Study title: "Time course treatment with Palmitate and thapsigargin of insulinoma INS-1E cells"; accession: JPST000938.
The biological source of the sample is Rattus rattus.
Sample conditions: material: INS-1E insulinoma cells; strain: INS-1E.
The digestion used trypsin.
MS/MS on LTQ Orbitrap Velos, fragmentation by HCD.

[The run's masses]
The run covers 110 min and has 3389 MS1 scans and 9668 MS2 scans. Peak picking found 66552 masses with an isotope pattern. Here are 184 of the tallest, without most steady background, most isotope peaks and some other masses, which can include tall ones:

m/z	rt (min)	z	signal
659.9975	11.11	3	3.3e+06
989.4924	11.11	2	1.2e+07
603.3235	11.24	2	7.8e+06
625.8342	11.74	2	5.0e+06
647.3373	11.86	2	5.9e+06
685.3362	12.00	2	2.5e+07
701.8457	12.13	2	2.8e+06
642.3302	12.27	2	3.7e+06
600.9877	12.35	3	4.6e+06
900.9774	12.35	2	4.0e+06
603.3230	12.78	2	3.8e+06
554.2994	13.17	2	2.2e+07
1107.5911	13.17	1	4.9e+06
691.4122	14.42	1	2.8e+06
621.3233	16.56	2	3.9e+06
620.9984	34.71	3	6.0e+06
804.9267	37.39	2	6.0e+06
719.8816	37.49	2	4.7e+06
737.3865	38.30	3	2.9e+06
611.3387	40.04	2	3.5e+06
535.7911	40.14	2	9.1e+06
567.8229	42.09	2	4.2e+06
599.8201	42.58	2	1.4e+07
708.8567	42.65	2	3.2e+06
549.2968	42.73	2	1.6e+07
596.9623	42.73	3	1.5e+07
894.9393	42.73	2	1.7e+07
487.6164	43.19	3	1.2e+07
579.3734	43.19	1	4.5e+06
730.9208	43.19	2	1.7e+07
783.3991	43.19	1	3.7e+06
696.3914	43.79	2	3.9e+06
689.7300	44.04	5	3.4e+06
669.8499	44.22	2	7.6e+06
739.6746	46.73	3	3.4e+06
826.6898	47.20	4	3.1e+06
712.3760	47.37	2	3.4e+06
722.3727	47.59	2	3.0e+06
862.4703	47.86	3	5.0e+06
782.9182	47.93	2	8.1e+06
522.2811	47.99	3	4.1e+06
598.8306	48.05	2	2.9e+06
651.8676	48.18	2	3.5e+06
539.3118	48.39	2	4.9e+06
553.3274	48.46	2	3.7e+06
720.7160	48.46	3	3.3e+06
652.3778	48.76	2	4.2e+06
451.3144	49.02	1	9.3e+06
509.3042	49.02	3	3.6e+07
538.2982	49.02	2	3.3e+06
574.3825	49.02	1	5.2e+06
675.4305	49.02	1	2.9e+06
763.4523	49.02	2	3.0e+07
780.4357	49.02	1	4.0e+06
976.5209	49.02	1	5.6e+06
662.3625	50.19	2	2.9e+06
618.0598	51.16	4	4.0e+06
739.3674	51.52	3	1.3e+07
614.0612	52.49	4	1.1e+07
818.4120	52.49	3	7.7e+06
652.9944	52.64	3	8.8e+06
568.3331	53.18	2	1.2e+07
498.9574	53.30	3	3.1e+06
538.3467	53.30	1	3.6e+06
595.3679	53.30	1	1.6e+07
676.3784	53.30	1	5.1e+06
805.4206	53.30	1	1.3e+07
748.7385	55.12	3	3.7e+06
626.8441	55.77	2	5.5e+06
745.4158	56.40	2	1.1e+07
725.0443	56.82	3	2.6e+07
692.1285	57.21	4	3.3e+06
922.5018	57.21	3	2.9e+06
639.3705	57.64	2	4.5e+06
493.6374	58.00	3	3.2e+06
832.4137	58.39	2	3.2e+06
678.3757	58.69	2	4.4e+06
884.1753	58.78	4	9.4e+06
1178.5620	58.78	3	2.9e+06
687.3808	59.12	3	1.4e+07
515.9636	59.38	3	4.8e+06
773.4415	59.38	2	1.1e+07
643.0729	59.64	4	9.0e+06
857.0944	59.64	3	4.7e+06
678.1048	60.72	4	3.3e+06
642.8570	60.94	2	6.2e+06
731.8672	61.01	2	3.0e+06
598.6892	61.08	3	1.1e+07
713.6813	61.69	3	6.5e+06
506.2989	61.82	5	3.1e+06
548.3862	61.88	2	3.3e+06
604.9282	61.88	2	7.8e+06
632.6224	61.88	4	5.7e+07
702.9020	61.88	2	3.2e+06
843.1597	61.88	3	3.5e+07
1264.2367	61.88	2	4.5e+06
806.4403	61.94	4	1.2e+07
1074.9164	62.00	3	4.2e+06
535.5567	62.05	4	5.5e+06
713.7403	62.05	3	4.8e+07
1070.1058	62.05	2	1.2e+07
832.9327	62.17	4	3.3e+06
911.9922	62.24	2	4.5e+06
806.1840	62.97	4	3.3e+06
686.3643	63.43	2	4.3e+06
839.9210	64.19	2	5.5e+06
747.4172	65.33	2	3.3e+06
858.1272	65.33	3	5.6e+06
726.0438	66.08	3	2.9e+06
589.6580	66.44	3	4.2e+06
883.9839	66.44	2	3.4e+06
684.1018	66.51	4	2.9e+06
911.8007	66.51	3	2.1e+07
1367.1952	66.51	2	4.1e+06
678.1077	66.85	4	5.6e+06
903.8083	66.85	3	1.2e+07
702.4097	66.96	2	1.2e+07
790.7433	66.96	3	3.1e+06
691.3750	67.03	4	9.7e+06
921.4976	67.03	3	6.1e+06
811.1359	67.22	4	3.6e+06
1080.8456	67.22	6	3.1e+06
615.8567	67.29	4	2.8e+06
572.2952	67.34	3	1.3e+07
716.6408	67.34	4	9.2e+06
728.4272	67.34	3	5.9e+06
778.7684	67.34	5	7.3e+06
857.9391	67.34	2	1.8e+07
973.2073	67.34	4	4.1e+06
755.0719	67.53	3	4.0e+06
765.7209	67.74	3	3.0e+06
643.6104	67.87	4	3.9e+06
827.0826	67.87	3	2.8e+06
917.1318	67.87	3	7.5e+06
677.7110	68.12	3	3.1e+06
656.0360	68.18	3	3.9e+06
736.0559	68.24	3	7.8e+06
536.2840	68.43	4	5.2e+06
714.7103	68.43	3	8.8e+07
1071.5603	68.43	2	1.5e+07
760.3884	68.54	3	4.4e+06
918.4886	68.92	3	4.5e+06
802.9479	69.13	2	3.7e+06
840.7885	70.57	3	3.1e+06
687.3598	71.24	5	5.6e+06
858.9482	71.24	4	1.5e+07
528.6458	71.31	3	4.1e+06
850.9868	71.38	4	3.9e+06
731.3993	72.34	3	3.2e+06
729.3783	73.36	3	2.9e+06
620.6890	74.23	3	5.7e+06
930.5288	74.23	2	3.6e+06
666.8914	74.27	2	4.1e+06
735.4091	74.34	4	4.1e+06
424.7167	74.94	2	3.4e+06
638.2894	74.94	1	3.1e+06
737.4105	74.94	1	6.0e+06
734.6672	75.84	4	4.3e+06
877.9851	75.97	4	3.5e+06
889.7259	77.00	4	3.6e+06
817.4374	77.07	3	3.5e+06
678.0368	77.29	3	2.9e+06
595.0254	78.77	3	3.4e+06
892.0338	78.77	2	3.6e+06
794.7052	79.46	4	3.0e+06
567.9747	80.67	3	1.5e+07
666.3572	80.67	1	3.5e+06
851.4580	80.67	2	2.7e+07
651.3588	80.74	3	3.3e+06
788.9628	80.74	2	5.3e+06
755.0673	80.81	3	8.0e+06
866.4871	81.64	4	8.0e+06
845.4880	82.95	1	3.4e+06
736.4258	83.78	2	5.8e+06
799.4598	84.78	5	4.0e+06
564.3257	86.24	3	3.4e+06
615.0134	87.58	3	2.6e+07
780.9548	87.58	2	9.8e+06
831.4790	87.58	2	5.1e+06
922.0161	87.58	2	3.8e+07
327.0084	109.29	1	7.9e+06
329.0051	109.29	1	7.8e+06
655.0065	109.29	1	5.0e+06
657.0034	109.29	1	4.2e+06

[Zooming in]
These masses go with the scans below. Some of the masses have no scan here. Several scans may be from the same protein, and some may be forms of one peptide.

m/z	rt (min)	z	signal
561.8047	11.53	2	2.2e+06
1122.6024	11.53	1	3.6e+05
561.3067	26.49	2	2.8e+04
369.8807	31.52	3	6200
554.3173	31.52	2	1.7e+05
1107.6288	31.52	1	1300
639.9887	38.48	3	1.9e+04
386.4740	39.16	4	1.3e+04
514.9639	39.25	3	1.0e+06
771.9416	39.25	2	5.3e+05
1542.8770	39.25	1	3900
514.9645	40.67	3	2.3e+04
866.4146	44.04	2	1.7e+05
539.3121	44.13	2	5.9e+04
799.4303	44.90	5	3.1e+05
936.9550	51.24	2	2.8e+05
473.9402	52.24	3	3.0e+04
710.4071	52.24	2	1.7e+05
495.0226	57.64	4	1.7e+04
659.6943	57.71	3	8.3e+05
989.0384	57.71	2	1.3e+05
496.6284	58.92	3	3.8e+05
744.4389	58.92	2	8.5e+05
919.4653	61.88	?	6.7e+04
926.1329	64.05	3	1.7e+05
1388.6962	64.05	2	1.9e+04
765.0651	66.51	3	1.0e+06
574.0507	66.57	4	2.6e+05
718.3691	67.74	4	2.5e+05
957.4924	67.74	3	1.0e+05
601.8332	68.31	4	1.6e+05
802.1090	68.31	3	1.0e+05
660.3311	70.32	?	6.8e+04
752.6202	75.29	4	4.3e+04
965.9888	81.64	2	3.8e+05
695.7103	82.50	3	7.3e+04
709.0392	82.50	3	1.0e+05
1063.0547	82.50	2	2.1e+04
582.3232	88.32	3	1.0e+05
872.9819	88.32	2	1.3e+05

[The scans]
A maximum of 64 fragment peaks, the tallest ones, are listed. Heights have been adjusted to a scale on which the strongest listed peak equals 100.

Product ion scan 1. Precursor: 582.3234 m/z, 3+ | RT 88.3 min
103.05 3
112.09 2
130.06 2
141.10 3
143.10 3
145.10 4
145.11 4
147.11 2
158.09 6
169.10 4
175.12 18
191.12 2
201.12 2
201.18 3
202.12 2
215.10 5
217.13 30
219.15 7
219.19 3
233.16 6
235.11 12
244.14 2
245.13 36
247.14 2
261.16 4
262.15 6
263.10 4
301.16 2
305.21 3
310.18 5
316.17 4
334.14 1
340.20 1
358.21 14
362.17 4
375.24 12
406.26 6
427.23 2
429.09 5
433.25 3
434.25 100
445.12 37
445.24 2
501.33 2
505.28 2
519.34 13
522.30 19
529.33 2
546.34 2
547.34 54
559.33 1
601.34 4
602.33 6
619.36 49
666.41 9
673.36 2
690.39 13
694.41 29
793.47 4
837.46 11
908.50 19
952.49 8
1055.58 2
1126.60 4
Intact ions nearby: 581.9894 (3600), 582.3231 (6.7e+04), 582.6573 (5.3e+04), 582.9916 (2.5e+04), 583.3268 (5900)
Top candidate: (itraq8)-EIFVDFAPFLSR [0.99]
Interpreted peaks: 175.12 (y_1); 262.15 (y_2); 375.24 (y_3); 522.30 (y_4); 619.36 (y_5); 310.18 (y_5++); 690.39 (y_6); 837.46 (y_7); 952.49 (y_8); 434.25 (b_1); 547.34 (b_2); 694.41 (b_3); 793.47 (b_4); 908.50 (b_5); 1055.58 (b_6); 1126.60 (b_7); 158.09 (y_1-NH3); 244.14 (y_2-H2O); 358.21 (y_3-NH3); 505.28 (y_4-NH3); 601.34 (y_5-H2O); 602.33 (y_5-NH3); 673.36 (y_6-NH3); 529.33 (b_2-H2O); 406.26 (a_1); 519.34 (a_2); 666.41 (a_3); 141.10 (int AP-CO); 169.10 (int AP); 201.12 (int LS); 215.10 (int VD); 217.13 (int PF-CO); 219.15 (int FV-CO); 233.16 (int IF-CO); 235.11 (int DF-CO); 245.13 (int PF); 247.14 (int FV); 261.16 (int IF); 263.10 (int DF); 316.17 (int FAP); 334.14 (int DFA); 362.17 (int FVD); 445.24 (int PFLS); 112.09 (Imm-R-NH3); 305.21 (intact tag)

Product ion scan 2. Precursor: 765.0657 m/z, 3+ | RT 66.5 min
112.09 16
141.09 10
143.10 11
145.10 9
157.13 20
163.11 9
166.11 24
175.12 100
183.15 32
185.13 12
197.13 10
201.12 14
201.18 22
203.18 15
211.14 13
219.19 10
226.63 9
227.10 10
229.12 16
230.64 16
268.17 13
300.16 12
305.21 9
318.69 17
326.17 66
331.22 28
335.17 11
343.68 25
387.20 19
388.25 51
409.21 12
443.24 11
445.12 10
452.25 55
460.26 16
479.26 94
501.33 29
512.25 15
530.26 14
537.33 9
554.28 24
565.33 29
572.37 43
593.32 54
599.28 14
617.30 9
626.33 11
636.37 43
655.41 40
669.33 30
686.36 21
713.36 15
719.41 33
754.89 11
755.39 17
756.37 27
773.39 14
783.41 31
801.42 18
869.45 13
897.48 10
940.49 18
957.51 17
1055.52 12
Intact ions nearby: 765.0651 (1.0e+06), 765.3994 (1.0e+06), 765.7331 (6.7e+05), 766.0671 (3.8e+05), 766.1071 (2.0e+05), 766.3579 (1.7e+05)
Top candidate: (itraq8)-M(ox)LAM(ox)PLDLDALSPEERR [0.99]
Interpreted peaks: 175.12 (y_1); 331.22 (y_2); 166.11 (y_2++); 460.26 (y_3); 230.64 (y_3++); 686.36 (y_5); 343.68 (y_5++); 773.39 (y_6); 387.20 (y_6++); 957.51 (y_8); 479.26 (y_8++); 593.32 (y_10++); 452.25 (b_1); 565.33 (b_2); 636.37 (b_3); 783.41 (b_4); 443.24 (y_3-NH3); 669.33 (y_5-NH3); 335.17 (y_5-NH3++); 756.37 (y_6-NH3); 869.45 (y_7-NH3); 940.49 (y_8-NH3); 1055.52 (y_9-NH3); 501.33 (b_2-CH4SO); 572.37 (b_3-CH4SO); 719.41 (b_4-CH4SO); 157.13 (int LA-CO); 183.15 (int PL-CO); 185.13 (int LA); 201.12 (int LS); 211.14 (int PL); 227.10 (int PE); 229.12 (int LD); 300.16 (int LDA); 326.17 (int PLD); 512.25 (int PEER); 554.28 (int PLDLD); 112.09 (Imm-R-NH3); 305.21 (intact tag)

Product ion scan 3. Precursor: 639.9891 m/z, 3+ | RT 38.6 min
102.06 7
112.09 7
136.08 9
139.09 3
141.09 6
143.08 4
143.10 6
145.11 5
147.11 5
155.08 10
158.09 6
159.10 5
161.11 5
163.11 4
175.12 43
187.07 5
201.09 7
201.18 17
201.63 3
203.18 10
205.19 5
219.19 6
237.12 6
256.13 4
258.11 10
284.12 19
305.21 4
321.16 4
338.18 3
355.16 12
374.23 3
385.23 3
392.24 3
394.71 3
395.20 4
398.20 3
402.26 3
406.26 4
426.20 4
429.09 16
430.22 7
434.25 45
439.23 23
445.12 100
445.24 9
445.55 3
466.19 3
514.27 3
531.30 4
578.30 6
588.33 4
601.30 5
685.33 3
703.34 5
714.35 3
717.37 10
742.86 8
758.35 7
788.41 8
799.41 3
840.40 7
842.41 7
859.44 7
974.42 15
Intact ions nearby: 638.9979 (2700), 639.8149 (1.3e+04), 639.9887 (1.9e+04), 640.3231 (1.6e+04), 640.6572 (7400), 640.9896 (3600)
Top candidate: (itraq8)-EPGEAAAEGAAEEARR [0.99]
Interpreted peaks: 175.12 (y_1); 402.26 (y_3); 201.63 (y_3++); 430.22 (y_8++); 601.30 (y_12++); 742.86 (y_15++); 434.25 (b_1); 531.30 (b_2); 588.33 (b_3); 717.37 (b_4); 788.41 (b_5); 859.44 (b_6); 158.09 (y_1-NH3); 385.23 (y_3-NH3); 514.27 (y_4-NH3); 714.35 (y_6-NH3); 842.41 (y_8-NH3); 685.33 (y_14-H2O++); 406.26 (a_1); 258.11 (int GEA); 284.12 (int PGE); 355.16 (int PGEA); 426.20 (int PGEAA); 102.06 (Imm-E); 112.09 (Imm-R-NH3); 305.21 (intact tag)
Apparently also in the isolation window: (itraq8)-SEGFDTYR (2+), giving 338.18 (y_2); 439.23 (y_3); 578.30 (b_3); 758.35 (y_6); 840.40 (b_5)

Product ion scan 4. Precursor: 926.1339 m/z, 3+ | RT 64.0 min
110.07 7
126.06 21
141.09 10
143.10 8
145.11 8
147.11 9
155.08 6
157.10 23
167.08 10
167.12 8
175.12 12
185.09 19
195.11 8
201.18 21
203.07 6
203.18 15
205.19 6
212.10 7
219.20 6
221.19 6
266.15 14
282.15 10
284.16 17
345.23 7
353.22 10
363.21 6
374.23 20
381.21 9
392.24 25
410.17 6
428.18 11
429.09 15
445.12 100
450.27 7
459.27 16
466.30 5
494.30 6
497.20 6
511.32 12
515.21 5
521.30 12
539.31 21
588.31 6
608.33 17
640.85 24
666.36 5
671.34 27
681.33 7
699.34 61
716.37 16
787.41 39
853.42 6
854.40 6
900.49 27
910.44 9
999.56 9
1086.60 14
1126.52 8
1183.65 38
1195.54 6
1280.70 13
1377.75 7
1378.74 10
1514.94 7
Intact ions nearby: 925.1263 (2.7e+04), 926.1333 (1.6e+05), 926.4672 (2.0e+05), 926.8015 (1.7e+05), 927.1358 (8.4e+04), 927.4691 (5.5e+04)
Top candidate: (itraq8)-SFC(cam)PGGTDSVSPPPSVIAQENLGR [0.99]
Interpreted peaks: 175.12 (y_1); 345.23 (y_3); 459.27 (y_4); 588.31 (y_5); 716.37 (y_6); 787.41 (y_7); 900.49 (y_8); 999.56 (y_9); 1086.60 (y_10); 1183.65 (y_11); 1280.70 (y_12); 640.85 (y_12++); 1377.75 (y_13); 392.24 (b_1); 539.31 (b_2); 699.34 (b_3); 853.42 (b_5); 910.44 (b_6); 1126.52 (b_8); 521.30 (b_2-H2O); 681.33 (b_3-H2O); 1195.54 (b_9-H2O); 511.32 (a_2); 671.34 (a_3); 155.08 (int PG); 157.10 (int SP-CO); 167.08 (int SP-H2O); 167.12 (int PP-CO); 185.09 (int SP); 195.11 (int PP); 203.07 (int DS); 212.10 (int PGG); 266.15 (int VSP-H2O); 282.15 (int SPP); 284.16 (int VSP); 381.21 (int VSPP); 428.18 (int PGGTD); 494.30 (int PPSVI); 515.21 (int PGGTDS); 1378.74 (y_13 isotope)

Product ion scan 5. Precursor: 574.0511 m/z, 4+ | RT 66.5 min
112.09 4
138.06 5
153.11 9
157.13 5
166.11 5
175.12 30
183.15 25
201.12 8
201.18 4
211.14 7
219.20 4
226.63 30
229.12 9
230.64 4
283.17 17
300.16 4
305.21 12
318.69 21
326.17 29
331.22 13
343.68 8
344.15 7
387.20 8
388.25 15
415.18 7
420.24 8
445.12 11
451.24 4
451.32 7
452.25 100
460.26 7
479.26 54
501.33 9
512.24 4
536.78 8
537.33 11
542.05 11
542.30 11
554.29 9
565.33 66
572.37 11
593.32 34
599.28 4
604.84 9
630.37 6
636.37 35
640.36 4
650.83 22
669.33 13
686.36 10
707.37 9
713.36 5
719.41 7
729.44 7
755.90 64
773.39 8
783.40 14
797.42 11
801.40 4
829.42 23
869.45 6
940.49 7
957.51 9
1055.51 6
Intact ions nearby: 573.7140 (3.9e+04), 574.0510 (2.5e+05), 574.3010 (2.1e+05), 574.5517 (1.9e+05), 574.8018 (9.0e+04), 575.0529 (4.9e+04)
The same neutral mass as scan 2, at another charge and at about the same time. The peaks in common include that scan's y_3++, y_5, y_5++, y_6, y_6++, y_8, y_8++ and y_10++.
Top candidate: (itraq8)-M(ox)LAM(ox)PLDLDALSPEERR [0.99]
Interpreted peaks: 175.12 (y_1); 331.22 (y_2); 166.11 (y_2++); 460.26 (y_3); 230.64 (y_3++); 686.36 (y_5); 343.68 (y_5++); 773.39 (y_6); 387.20 (y_6++); 957.51 (y_8); 479.26 (y_8++); 536.78 (y_9++); 593.32 (y_10++); 650.83 (y_11++); 707.37 (y_12++); 755.90 (y_13++); 829.42 (y_14++); 452.25 (b_1); 565.33 (b_2); 636.37 (b_3); 783.40 (b_4); 669.33 (y_5-NH3); 869.45 (y_7-NH3); 940.49 (y_8-NH3); 1055.51 (y_9-NH3); 797.42 (y_14-CH4SO++); 501.33 (b_2-CH4SO); 572.37 (b_3-CH4SO); 719.41 (b_4-CH4SO); 537.33 (a_2); 183.15 (int PL-CO); 201.12 (int LS); 211.14 (int PL); 229.12 (int LD); 300.16 (int LDA); 326.17 (int PLD); 344.15 (int DLD); 415.18 (int DLDA); 512.24 (int PEER); 554.29 (int PLDLD); 112.09 (Imm-R-NH3); 305.21 (intact tag)

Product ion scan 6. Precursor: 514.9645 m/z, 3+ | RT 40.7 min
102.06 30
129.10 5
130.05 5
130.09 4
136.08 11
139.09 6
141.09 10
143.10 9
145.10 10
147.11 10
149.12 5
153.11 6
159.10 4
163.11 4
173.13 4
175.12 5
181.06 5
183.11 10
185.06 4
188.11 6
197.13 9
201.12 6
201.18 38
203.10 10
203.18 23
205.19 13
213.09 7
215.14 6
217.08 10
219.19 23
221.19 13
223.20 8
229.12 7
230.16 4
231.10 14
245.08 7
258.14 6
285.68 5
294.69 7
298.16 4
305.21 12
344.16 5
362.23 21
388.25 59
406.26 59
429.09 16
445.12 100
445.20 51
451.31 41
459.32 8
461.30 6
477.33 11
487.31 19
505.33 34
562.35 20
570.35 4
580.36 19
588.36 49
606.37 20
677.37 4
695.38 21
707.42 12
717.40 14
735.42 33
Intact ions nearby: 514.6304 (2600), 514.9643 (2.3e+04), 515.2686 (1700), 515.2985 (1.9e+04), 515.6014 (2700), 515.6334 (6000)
Top candidate: (itraq8)-TVTEIDEK(itraq8) [0.99]
Interpreted peaks: 451.31 (y_1); 580.36 (y_2); 695.38 (y_3); 406.26 (b_1); 505.33 (b_2); 606.37 (b_3); 735.42 (b_4); 562.35 (y_2-H2O); 677.37 (y_3-H2O); 487.31 (b_2-H2O); 588.36 (b_3-H2O); 717.40 (b_4-H2O); 477.33 (a_2); 707.42 (a_4); 102.06 (Imm-E); 305.21 (intact tag)

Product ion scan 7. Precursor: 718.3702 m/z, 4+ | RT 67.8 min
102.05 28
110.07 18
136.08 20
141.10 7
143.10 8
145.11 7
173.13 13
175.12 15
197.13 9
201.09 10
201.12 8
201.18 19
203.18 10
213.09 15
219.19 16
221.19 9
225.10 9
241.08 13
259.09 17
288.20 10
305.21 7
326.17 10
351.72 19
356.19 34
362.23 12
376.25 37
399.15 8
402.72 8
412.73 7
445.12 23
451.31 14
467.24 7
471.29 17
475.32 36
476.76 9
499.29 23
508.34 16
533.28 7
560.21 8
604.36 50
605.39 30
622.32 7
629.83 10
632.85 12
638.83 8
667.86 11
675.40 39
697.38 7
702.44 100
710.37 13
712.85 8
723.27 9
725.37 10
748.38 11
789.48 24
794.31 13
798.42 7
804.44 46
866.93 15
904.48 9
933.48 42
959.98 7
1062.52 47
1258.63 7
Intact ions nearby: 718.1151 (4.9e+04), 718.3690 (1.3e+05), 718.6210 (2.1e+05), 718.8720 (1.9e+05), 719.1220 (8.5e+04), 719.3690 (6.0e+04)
Top candidate: (itraq8)-AVEAEEELTVAYGYDHSPPGK(itraq8) [0.99]
Interpreted peaks: 451.31 (y_1); 508.34 (y_2); 605.39 (y_3); 702.44 (y_4); 351.72 (y_4++); 789.48 (y_5); 712.85 (y_10++); 748.38 (y_11++); 376.25 (b_1); 475.32 (b_2); 604.36 (b_3); 675.40 (b_4); 804.44 (b_5); 933.48 (b_6); 1062.52 (b_7); 622.32 (y_9-H2O++); 1258.63 (b_9-H2O); 173.13 (int TV-CO); 201.09 (int EA); 201.12 (int TV); 225.10 (int HS); 241.08 (int EE-H2O); 259.09 (int EE); 102.05 (Imm-E); 110.07 (Imm-H); 136.08 (Imm-Y); 305.21 (intact tag)

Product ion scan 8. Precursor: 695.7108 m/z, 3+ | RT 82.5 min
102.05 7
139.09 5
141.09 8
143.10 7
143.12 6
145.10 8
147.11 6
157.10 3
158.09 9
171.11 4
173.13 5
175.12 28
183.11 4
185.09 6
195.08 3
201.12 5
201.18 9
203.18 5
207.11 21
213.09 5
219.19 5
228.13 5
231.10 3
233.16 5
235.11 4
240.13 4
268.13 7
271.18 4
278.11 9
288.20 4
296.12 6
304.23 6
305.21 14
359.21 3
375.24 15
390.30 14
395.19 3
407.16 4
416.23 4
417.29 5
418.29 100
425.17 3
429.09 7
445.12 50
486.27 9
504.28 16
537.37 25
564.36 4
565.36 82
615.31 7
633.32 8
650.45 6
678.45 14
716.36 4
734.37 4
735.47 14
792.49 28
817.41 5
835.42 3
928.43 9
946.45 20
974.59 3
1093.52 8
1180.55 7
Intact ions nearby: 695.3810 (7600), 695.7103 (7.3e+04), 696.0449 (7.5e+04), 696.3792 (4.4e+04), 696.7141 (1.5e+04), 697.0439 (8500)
Top candidate: no peptide assigned

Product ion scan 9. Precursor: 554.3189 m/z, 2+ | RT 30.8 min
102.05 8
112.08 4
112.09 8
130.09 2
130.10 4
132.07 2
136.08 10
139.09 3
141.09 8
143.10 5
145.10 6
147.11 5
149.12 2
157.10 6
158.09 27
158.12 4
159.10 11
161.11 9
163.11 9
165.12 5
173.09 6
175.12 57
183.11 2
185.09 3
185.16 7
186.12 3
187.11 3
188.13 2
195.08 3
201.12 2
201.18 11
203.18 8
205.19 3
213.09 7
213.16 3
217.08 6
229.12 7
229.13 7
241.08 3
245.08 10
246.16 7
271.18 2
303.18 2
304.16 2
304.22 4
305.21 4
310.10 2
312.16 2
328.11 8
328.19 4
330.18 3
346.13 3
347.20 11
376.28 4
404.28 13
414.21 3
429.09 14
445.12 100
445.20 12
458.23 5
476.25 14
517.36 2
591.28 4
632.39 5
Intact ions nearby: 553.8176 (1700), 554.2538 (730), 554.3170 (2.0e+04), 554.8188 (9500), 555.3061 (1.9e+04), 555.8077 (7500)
Top candidate: (itraq8)-VLDETAR [0.95]
Interpreted peaks: 175.12 (y_1); 246.16 (y_2); 347.20 (y_3); 476.25 (y_4); 591.28 (y_5); 404.28 (b_1); 517.36 (b_2); 632.39 (b_3); 158.09 (y_1-NH3); 229.13 (y_2-NH3); 330.18 (y_3-NH3); 458.23 (y_4-H2O); 376.28 (a_1); 328.11 (int DET-H2O); 346.13 (int DET); 102.05 (Imm-E); 112.09 (Imm-R-NH3); 305.21 (intact tag)

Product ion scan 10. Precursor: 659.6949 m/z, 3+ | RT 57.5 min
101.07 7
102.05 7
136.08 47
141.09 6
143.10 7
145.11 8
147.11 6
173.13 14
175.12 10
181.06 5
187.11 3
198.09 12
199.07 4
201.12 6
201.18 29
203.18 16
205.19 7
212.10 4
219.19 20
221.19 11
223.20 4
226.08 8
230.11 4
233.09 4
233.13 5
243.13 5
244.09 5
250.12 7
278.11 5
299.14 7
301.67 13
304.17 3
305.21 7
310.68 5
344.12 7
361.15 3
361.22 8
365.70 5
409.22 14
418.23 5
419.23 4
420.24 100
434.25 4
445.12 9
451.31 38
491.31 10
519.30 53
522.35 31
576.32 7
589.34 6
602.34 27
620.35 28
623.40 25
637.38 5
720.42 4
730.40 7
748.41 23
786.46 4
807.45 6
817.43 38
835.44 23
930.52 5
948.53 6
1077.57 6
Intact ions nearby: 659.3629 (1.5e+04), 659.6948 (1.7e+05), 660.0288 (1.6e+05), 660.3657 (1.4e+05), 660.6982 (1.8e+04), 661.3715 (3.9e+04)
Top candidate: (itraq8)-DVTQSLENYTAK(itraq8) [0.99]
Interpreted peaks: 451.31 (y_1); 522.35 (y_2); 623.40 (y_3); 786.46 (y_4); 420.24 (b_1); 519.30 (b_2); 620.35 (b_3); 748.41 (b_4); 835.44 (b_5); 948.53 (b_6); 1077.57 (b_7); 602.34 (b_3-H2O); 730.40 (b_4-H2O); 817.43 (b_5-H2O); 930.52 (b_6-H2O); 491.31 (a_2); 720.42 (a_4); 807.45 (a_5); 173.13 (int VT-CO); 201.12 (int VT); 212.10 (int TQ-H2O); 226.08 (int EN-H2O); 230.11 (int TQ); 243.13 (int LE); 244.09 (int EN); 250.12 (int NY-CO); 278.11 (int NY); 101.07 (Imm-Q); 102.05 (Imm-E); 136.08 (Imm-Y); 305.21 (intact tag)

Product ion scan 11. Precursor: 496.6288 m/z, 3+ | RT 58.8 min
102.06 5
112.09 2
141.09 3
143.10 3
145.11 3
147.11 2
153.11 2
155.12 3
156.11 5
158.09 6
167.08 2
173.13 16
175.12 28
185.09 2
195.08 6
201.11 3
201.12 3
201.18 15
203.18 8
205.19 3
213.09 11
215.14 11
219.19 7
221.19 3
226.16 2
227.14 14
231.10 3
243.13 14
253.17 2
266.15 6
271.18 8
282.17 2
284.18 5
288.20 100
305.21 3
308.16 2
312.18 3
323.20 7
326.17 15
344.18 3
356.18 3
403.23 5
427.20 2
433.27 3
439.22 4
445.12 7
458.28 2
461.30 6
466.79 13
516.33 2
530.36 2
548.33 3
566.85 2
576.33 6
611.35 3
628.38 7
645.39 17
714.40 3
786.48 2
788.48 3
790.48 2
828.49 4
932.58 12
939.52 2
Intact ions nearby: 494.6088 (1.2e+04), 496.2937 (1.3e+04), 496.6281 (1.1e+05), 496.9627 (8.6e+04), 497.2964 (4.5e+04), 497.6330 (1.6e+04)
Top candidate: (ac)-ALETVPK(itraq8)DLR [0.99]
Interpreted peaks: 175.12 (y_1); 288.20 (y_2); 403.23 (y_3); 932.58 (y_5); 466.79 (y_5++); 516.33 (y_6++); 566.85 (y_7++); 227.14 (b_2); 356.18 (b_3); 158.09 (y_1-NH3); 271.18 (y_2-NH3); 458.28 (y_5-NH3++); 439.22 (b_4-H2O); 173.13 (int TV-CO); 201.12 (int TV); 213.09 (int ET-H2O); 215.14 (int LE-CO); 231.10 (int ET); 243.13 (int LE); 326.17 (int LET-H2O); 344.18 (int LET); 530.36 (int PK(itraq8)); 548.33 (int K(itraq8)D); 645.39 (int PK(itraq8)D); 102.06 (Imm-E); 112.09 (Imm-R-NH3); 305.21 (intact tag)

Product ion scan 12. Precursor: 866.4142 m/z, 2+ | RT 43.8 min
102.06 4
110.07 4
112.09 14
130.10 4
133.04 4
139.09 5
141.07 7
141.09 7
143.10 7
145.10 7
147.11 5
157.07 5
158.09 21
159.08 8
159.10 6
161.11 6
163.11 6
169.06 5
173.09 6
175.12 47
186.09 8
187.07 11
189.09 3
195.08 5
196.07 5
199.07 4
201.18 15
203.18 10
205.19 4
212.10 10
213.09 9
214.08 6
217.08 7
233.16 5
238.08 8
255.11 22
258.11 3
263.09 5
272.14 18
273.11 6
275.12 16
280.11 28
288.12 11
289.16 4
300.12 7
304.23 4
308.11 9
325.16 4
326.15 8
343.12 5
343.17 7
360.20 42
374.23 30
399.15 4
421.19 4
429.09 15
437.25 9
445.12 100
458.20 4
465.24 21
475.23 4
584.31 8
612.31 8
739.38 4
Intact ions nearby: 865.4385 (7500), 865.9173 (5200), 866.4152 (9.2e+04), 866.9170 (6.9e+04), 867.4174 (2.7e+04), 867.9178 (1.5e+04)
Top candidate: (itraq8)-C(cam)FLGSSETADANR [0.99]
Interpreted peaks: 175.12 (y_1); 289.16 (y_2); 360.20 (y_3); 475.23 (y_4); 465.24 (b_1); 612.31 (b_2); 158.09 (y_1-NH3); 272.14 (y_2-NH3); 343.17 (y_3-NH3); 458.20 (y_4-NH3); 437.25 (a_1); 584.31 (a_2); 258.11 (int ADA); 288.12 (int TAD); 102.06 (Imm-E); 112.09 (Imm-R-NH3); 133.04 (Imm-C(cam))

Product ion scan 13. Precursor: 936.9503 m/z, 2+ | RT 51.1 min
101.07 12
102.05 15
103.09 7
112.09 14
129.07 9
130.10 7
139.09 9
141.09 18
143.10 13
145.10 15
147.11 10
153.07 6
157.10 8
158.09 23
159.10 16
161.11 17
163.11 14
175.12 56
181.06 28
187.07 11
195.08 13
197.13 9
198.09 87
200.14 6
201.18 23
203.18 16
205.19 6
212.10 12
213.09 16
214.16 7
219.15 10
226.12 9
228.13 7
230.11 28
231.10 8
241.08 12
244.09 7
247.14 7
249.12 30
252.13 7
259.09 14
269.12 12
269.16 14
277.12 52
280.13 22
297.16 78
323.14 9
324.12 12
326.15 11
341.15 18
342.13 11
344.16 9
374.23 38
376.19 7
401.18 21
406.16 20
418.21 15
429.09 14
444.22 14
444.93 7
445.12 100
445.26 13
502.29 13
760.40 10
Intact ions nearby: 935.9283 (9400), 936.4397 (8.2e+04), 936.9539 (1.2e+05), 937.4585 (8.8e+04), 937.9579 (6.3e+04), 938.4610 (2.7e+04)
Top candidate: none found

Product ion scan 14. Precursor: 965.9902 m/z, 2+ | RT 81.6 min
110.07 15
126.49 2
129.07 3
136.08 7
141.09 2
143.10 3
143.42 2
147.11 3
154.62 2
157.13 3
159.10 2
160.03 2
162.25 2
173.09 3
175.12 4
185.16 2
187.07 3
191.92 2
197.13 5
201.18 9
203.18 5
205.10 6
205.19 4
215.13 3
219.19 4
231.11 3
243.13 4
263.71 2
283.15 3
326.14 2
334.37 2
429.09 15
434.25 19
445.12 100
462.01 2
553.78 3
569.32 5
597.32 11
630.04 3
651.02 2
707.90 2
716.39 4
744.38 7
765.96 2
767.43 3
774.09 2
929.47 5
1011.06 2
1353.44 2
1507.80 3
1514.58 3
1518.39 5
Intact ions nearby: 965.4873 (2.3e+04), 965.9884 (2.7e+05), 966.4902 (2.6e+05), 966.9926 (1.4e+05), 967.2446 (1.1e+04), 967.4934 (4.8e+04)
Top candidate: not identified

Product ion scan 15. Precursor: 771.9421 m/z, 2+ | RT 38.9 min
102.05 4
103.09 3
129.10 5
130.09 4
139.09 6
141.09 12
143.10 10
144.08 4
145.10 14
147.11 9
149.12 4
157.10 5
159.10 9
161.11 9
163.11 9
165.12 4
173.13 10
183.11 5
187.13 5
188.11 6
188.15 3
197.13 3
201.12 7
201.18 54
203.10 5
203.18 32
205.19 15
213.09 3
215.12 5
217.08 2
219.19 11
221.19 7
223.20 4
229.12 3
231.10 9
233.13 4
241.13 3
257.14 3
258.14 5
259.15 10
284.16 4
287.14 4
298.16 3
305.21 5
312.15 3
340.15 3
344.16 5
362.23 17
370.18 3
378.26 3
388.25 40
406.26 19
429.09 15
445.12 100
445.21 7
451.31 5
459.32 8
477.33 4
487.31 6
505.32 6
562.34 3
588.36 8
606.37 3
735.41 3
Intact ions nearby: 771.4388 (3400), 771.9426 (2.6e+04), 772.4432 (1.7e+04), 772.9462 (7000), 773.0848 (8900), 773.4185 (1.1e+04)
Same neutral mass as scan 6, in a different charge state, but 2 min earlier. Shared peaks include that scan's b_1, b_2, b_3, b_4 and y_1.
Top candidate: (itraq8)-TVTEIDEK(itraq8) [0.90]
Interpreted peaks: 451.31 (y_1); 406.26 (b_1); 505.32 (b_2); 606.37 (b_3); 735.41 (b_4); 562.34 (y_2-H2O); 487.31 (b_2-H2O); 588.36 (b_3-H2O); 378.26 (a_1); 477.33 (a_2); 102.05 (Imm-E); 305.21 (intact tag)

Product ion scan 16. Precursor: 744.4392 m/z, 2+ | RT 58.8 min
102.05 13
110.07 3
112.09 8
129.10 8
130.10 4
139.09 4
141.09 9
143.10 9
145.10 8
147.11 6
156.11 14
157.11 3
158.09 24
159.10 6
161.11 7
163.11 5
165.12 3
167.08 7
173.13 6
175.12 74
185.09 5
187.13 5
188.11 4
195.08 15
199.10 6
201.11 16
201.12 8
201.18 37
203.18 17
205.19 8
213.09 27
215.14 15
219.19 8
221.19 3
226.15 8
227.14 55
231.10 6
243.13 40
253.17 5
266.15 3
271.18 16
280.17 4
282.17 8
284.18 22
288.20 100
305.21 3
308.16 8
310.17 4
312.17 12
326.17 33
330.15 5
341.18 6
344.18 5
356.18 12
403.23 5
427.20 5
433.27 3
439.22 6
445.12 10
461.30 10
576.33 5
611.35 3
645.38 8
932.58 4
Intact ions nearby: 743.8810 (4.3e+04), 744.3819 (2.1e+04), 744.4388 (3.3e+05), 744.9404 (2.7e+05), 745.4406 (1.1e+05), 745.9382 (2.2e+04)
The same neutral mass as scan 11, at another charge and at about the same time. Recurring here: scan 11's b_2, b_3, y_1, y_2, y_3 and y_5.
Top candidate: (ac)-ALETVPK(itraq8)DLR [0.55] / (itraq8)-QK(itraq8)GYDLR [0.45]
The evidence is split between these peptides.
Interpreted peaks, assuming the first: 175.12 (y_1); 288.20 (y_2); 403.23 (y_3); 932.58 (y_5); 227.14 (b_2); 356.18 (b_3); 157.11 (y_1-H2O); 158.09 (y_1-NH3); 271.18 (y_2-NH3); 439.22 (b_4-H2O); 326.17 (int LET-H2O); 344.18 (int LET); 645.38 (int PK(itraq8)D); 102.05 (Imm-E); 112.09 (Imm-R-NH3); 305.21 (intact tag)

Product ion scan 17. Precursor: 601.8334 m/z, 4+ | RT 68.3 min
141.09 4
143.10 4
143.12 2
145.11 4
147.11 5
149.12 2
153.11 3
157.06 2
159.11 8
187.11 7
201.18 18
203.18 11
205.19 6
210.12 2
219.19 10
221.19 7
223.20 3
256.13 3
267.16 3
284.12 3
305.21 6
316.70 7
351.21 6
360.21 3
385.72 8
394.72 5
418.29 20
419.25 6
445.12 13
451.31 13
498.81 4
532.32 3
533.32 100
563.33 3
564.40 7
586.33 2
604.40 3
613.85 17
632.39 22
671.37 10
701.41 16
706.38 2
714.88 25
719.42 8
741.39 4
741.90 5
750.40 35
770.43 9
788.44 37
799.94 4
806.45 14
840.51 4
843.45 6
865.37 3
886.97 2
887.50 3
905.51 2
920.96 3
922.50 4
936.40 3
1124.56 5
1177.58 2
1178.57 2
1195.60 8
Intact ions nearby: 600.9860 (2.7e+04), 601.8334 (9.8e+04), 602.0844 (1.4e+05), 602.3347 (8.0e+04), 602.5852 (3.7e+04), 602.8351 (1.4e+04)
Top candidate: (itraq8)-LDVSSVASDTERFELK(itraq8) [0.99]
Interpreted peaks: 451.31 (y_1); 564.40 (y_2); 840.51 (y_4); 498.81 (y_5++); 563.33 (y_6++); 613.85 (y_7++); 671.37 (y_8++); 714.88 (y_9++); 750.40 (y_10++); 799.94 (y_11++); 843.45 (y_12++); 886.97 (y_13++); 418.29 (b_1); 533.32 (b_2); 632.39 (b_3); 719.42 (b_4); 806.45 (b_5); 905.51 (b_6); 920.96 (b_14++); 706.38 (y_9-NH3++); 741.39 (y_10-H2O++); 741.90 (y_10-NH3++); 701.41 (b_4-H2O); 788.44 (b_5-H2O); 887.50 (b_6-H2O); 604.40 (a_3); 159.11 (int VS-CO); 187.11 (int VS); 305.21 (intact tag)

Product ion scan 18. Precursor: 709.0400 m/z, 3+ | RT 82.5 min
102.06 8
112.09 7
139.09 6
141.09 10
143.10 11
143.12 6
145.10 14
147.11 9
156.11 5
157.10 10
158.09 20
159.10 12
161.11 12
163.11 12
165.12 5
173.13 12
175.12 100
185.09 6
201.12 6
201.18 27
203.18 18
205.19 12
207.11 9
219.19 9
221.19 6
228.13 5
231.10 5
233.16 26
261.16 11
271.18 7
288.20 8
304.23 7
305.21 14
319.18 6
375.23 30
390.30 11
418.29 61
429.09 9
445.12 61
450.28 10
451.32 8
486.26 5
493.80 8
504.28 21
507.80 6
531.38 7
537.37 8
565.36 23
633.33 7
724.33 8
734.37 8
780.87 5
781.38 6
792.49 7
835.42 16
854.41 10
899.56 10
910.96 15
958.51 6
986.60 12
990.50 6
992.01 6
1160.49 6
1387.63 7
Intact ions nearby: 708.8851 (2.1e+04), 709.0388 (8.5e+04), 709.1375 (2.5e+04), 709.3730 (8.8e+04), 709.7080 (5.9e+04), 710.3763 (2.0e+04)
Top candidate: (itraq8)-LFIGGLSFETTEESLR, carrying a sodium ion in place of a proton (+21.982 Da) at an undetermined site [0.90]
Interpreted peaks: 175.12 (y_1); 288.20 (y_2); 375.23 (y_3); 504.28 (y_4); 633.33 (y_5); 734.37 (y_6); 835.42 (y_7); 724.33 (y_13++); 780.87 (y_14++); 854.41 (y_15++); 418.29 (b_1); 565.36 (b_2); 792.49 (b_5); 158.09 (y_1-NH3); 271.18 (y_2-NH3); 486.26 (y_4-H2O); 390.30 (a_1); 537.37 (a_2); 173.13 (int LS-CO); 201.12 (int LS); 228.13 (int IGG); 231.10 (int TE); 233.16 (int FI-CO); 261.16 (int FI); 102.06 (Imm-E); 112.09 (Imm-R-NH3); 305.21 (intact tag); 781.38 (y_14++ isotope)

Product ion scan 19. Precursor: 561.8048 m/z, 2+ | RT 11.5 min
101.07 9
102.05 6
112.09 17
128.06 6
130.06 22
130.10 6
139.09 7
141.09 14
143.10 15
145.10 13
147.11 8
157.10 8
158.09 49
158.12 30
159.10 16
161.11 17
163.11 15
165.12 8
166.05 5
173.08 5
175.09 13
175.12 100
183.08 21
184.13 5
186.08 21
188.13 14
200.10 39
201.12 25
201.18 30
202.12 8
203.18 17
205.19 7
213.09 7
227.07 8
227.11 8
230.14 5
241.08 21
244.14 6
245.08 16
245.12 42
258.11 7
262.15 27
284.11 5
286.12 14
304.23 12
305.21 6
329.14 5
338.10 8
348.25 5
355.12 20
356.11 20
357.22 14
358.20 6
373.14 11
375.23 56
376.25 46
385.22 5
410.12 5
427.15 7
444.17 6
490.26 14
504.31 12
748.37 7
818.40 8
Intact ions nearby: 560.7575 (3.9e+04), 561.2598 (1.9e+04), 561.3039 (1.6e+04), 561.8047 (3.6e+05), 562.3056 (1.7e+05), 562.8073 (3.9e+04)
Top candidate: (itraq8)-AQEDISR [0.95]
Interpreted peaks: 175.12 (y_1); 262.15 (y_2); 375.23 (y_3); 490.26 (y_4); 376.25 (b_1); 504.31 (b_2); 748.37 (b_4); 158.09 (y_1-NH3); 244.14 (y_2-H2O); 245.12 (y_2-NH3); 357.22 (y_3-H2O); 358.20 (y_3-NH3); 348.25 (a_1); 355.12 (int QED-H2O); 373.14 (int QED); 101.07 (Imm-Q); 102.05 (Imm-E); 112.09 (Imm-R-NH3); 305.21 (intact tag)

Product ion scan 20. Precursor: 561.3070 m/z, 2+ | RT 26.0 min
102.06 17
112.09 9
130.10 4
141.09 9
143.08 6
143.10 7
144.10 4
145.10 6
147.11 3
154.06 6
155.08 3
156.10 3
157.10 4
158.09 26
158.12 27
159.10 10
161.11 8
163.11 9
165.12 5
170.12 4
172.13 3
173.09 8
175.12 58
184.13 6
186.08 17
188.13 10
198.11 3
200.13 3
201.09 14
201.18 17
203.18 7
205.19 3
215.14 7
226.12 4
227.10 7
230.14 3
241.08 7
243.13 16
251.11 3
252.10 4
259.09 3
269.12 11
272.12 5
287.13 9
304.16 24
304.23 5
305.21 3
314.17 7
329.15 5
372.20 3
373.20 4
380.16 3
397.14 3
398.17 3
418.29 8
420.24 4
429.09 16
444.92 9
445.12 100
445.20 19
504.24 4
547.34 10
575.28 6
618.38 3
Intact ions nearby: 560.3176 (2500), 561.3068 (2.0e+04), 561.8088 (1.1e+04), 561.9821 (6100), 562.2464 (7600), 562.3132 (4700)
Top candidate: (itraq8)-LEAAEER [0.99]
Interpreted peaks: 175.12 (y_1); 304.16 (y_2); 504.24 (y_4); 575.28 (y_5); 418.29 (b_1); 547.34 (b_2); 618.38 (b_3); 158.09 (y_1-NH3); 287.13 (y_2-NH3); 272.12 (int EAA); 102.06 (Imm-E); 112.09 (Imm-R-NH3); 305.21 (intact tag)

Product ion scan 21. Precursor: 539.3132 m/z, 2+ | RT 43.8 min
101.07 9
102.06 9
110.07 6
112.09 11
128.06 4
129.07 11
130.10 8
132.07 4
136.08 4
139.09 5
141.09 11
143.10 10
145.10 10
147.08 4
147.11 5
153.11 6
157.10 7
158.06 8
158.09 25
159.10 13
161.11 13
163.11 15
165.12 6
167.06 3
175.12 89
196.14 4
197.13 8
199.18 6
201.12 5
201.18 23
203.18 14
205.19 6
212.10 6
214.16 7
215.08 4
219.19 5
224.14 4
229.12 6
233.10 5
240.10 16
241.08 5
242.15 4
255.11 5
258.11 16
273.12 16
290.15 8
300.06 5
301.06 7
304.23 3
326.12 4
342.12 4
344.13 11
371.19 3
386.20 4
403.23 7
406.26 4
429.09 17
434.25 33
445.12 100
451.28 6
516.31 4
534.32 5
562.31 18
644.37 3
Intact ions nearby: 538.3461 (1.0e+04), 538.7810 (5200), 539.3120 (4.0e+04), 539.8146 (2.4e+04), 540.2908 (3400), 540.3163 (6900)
Top candidate: (itraq8)-EAGLLDR [0.35] / (itraq8)-EAGLDLR [0.35]
The order of two neighbouring residues is in doubt.
Interpreted peaks, assuming the first: 175.12 (y_1); 290.15 (y_2); 403.23 (y_3); 516.31 (y_4); 644.37 (y_6); 434.25 (b_1); 562.31 (b_3); 158.09 (y_1-NH3); 273.12 (y_2-NH3); 386.20 (y_3-NH3); 406.26 (a_1); 534.32 (a_3); 242.15 (int AGL); 102.06 (Imm-E); 112.09 (Imm-R-NH3)

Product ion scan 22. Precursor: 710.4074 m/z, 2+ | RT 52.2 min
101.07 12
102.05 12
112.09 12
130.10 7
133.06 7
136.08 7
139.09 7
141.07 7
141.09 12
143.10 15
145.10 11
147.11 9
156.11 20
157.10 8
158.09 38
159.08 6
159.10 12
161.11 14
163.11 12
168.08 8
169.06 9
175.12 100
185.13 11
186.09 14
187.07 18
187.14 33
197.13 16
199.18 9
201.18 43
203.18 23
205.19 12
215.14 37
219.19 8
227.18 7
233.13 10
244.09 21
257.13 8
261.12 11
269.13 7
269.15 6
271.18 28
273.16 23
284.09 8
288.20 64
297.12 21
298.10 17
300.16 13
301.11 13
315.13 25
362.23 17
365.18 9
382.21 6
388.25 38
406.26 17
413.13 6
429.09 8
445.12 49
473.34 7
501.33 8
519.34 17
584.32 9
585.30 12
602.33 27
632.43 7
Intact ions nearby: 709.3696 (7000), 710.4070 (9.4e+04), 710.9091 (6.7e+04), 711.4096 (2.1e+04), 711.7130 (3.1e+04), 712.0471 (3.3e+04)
Top candidate: (itraq8)-TLLADQGEIR [0.99]
Interpreted peaks: 175.12 (y_1); 288.20 (y_2); 602.33 (y_5); 406.26 (b_1); 519.34 (b_2); 632.43 (b_3); 158.09 (y_1-NH3); 271.18 (y_2-NH3); 584.32 (y_5-H2O); 585.30 (y_5-NH3); 501.33 (b_2-H2O); 300.16 (int LAD); 301.11 (int DQG); 315.13 (int ADQ); 101.07 (Imm-Q); 102.05 (Imm-E); 112.09 (Imm-R-NH3)

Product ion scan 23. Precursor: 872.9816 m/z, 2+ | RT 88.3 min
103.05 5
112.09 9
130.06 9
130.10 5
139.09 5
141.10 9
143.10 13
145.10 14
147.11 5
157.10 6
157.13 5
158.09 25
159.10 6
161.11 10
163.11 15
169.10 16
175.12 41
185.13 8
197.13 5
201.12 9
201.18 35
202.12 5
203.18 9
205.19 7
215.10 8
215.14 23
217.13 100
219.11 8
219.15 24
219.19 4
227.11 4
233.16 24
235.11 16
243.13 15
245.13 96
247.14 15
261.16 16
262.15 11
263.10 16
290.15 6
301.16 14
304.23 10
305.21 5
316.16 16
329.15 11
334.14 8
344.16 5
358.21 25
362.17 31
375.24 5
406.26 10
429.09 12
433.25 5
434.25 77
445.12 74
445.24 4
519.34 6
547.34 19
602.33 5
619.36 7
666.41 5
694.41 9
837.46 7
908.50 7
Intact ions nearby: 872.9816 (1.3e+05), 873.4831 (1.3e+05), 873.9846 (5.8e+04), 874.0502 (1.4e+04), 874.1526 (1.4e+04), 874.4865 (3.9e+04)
Same neutral mass as scan 1, at another charge and at about the same time. Recurring here: that scan's b_2, b_3, b_5, y_1, y_2, y_3, y_5 and y_7.
Top candidate: (itraq8)-EIFVDFAPFLSR [0.99]
Interpreted peaks: 175.12 (y_1); 262.15 (y_2); 375.24 (y_3); 619.36 (y_5); 837.46 (y_7); 434.25 (b_1); 547.34 (b_2); 694.41 (b_3); 908.50 (b_5); 158.09 (y_1-NH3); 245.13 (y_2-NH3); 358.21 (y_3-NH3); 602.33 (y_5-NH3); 406.26 (a_1); 519.34 (a_2); 666.41 (a_3); 316.16 (int FAP); 334.14 (int DFA); 362.17 (int FVD); 445.24 (int PFLS); 112.09 (Imm-R-NH3); 305.21 (intact tag)

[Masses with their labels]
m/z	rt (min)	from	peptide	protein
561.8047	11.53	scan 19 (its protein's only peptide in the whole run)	(itraq8)-AQEDISR	Rnf40 (rests on one peptide)
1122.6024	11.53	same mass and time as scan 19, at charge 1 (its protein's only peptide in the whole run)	(itraq8)-AQEDISR	Rnf40 (rests on one peptide)
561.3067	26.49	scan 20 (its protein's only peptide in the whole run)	(itraq8)-LEAAEER	Canx (or a close relative) (rests on one peptide)
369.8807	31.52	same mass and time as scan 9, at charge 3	(itraq8)-VLDETAR	Lmnb2
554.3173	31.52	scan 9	(itraq8)-VLDETAR	Lmnb2
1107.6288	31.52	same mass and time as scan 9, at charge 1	(itraq8)-VLDETAR	Lmnb2
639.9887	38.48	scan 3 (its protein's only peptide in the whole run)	(itraq8)-EPGEAAAEGAAEEARR	Acbd3 (rests on one peptide)
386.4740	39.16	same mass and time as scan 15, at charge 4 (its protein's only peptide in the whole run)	(itraq8)-TVTEIDEK(itraq8)	Psme3 (rests on one peptide)
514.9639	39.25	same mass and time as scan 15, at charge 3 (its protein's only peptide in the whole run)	(itraq8)-TVTEIDEK(itraq8)	Psme3 (rests on one peptide)
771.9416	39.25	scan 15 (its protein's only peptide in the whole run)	(itraq8)-TVTEIDEK(itraq8)	Psme3 (rests on one peptide)
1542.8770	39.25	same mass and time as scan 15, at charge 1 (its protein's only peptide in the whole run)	(itraq8)-TVTEIDEK(itraq8)	Psme3 (rests on one peptide)
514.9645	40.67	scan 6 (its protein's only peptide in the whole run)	(itraq8)-TVTEIDEK(itraq8)	Psme3 (rests on one peptide)
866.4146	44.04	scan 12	(itraq8)-C(cam)FLGSSETADANR	Lrba
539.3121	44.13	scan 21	(itraq8)-EAGLLDR (only a guess)	-
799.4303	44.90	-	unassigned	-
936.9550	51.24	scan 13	unassigned	-
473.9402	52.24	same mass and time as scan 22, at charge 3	(itraq8)-TLLADQGEIR	Mta2
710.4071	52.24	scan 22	(itraq8)-TLLADQGEIR	Mta2
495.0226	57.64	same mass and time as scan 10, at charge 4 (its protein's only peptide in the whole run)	(itraq8)-DVTQSLENYTAK(itraq8)	Trappc9 (rests on one peptide)
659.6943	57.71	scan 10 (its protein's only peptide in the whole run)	(itraq8)-DVTQSLENYTAK(itraq8)	Trappc9 (rests on one peptide)
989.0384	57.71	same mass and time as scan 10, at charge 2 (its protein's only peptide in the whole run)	(itraq8)-DVTQSLENYTAK(itraq8)	Trappc9 (rests on one peptide)
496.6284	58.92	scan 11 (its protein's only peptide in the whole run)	(ac)-ALETVPK(itraq8)DLR	Supt4h1 (rests on one peptide)
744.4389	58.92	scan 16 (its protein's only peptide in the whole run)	(ac)-ALETVPK(itraq8)DLR (uncertain)	Supt4h1, if the peptide is right (rests on one peptide)
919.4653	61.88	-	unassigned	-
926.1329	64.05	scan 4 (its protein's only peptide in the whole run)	(itraq8)-SFC(cam)PGGTDSVSPPPSVIAQENLGR	Ube2o (rests on one peptide)
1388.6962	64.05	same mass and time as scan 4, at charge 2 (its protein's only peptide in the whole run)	(itraq8)-SFC(cam)PGGTDSVSPPPSVIAQENLGR	Ube2o (rests on one peptide)
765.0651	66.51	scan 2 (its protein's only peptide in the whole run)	(itraq8)-M(ox)LAM(ox)PLDLDALSPEERR	Mrpl55 (rests on one peptide)
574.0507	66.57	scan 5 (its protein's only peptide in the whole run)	(itraq8)-M(ox)LAM(ox)PLDLDALSPEERR	Mrpl55 (rests on one peptide)
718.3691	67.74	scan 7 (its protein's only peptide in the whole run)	(itraq8)-AVEAEEELTVAYGYDHSPPGK(itraq8)	Setd7 (rests on one peptide)
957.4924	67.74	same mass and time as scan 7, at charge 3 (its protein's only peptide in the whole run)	(itraq8)-AVEAEEELTVAYGYDHSPPGK(itraq8)	Setd7 (rests on one peptide)
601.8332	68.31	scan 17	(itraq8)-LDVSSVASDTERFELK(itraq8)	Lrba
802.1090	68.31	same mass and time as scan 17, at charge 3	(itraq8)-LDVSSVASDTERFELK(itraq8)	Lrba
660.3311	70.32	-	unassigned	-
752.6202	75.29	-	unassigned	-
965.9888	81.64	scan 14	unassigned	-
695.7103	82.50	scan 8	unassigned	-
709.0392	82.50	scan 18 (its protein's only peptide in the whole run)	(itraq8)-LFIGGLSFETTEESLR with a sodium ion in place of a proton (+21.982 Da); the site is not settled	Hnrnpa2b1 (rests on one peptide)
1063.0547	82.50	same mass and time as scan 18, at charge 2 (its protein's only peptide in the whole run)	(itraq8)-LFIGGLSFETTEESLR with a sodium ion in place of a proton (+21.982 Da); the site is not settled	Hnrnpa2b1 (rests on one peptide)
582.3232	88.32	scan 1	(itraq8)-EIFVDFAPFLSR	Lrba
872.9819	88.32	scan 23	(itraq8)-EIFVDFAPFLSR	Lrba

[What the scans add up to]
- Scans 1, 12, 17 and 23: 3 peptides of Lipopolysaccharide-responsive and beige-like anchor protein (Lrba, A0A0G2JYR4, Rattus norvegicus). These scans cover residues 343-355, 1265-1280 and 1839-1850 of its 2883 residues.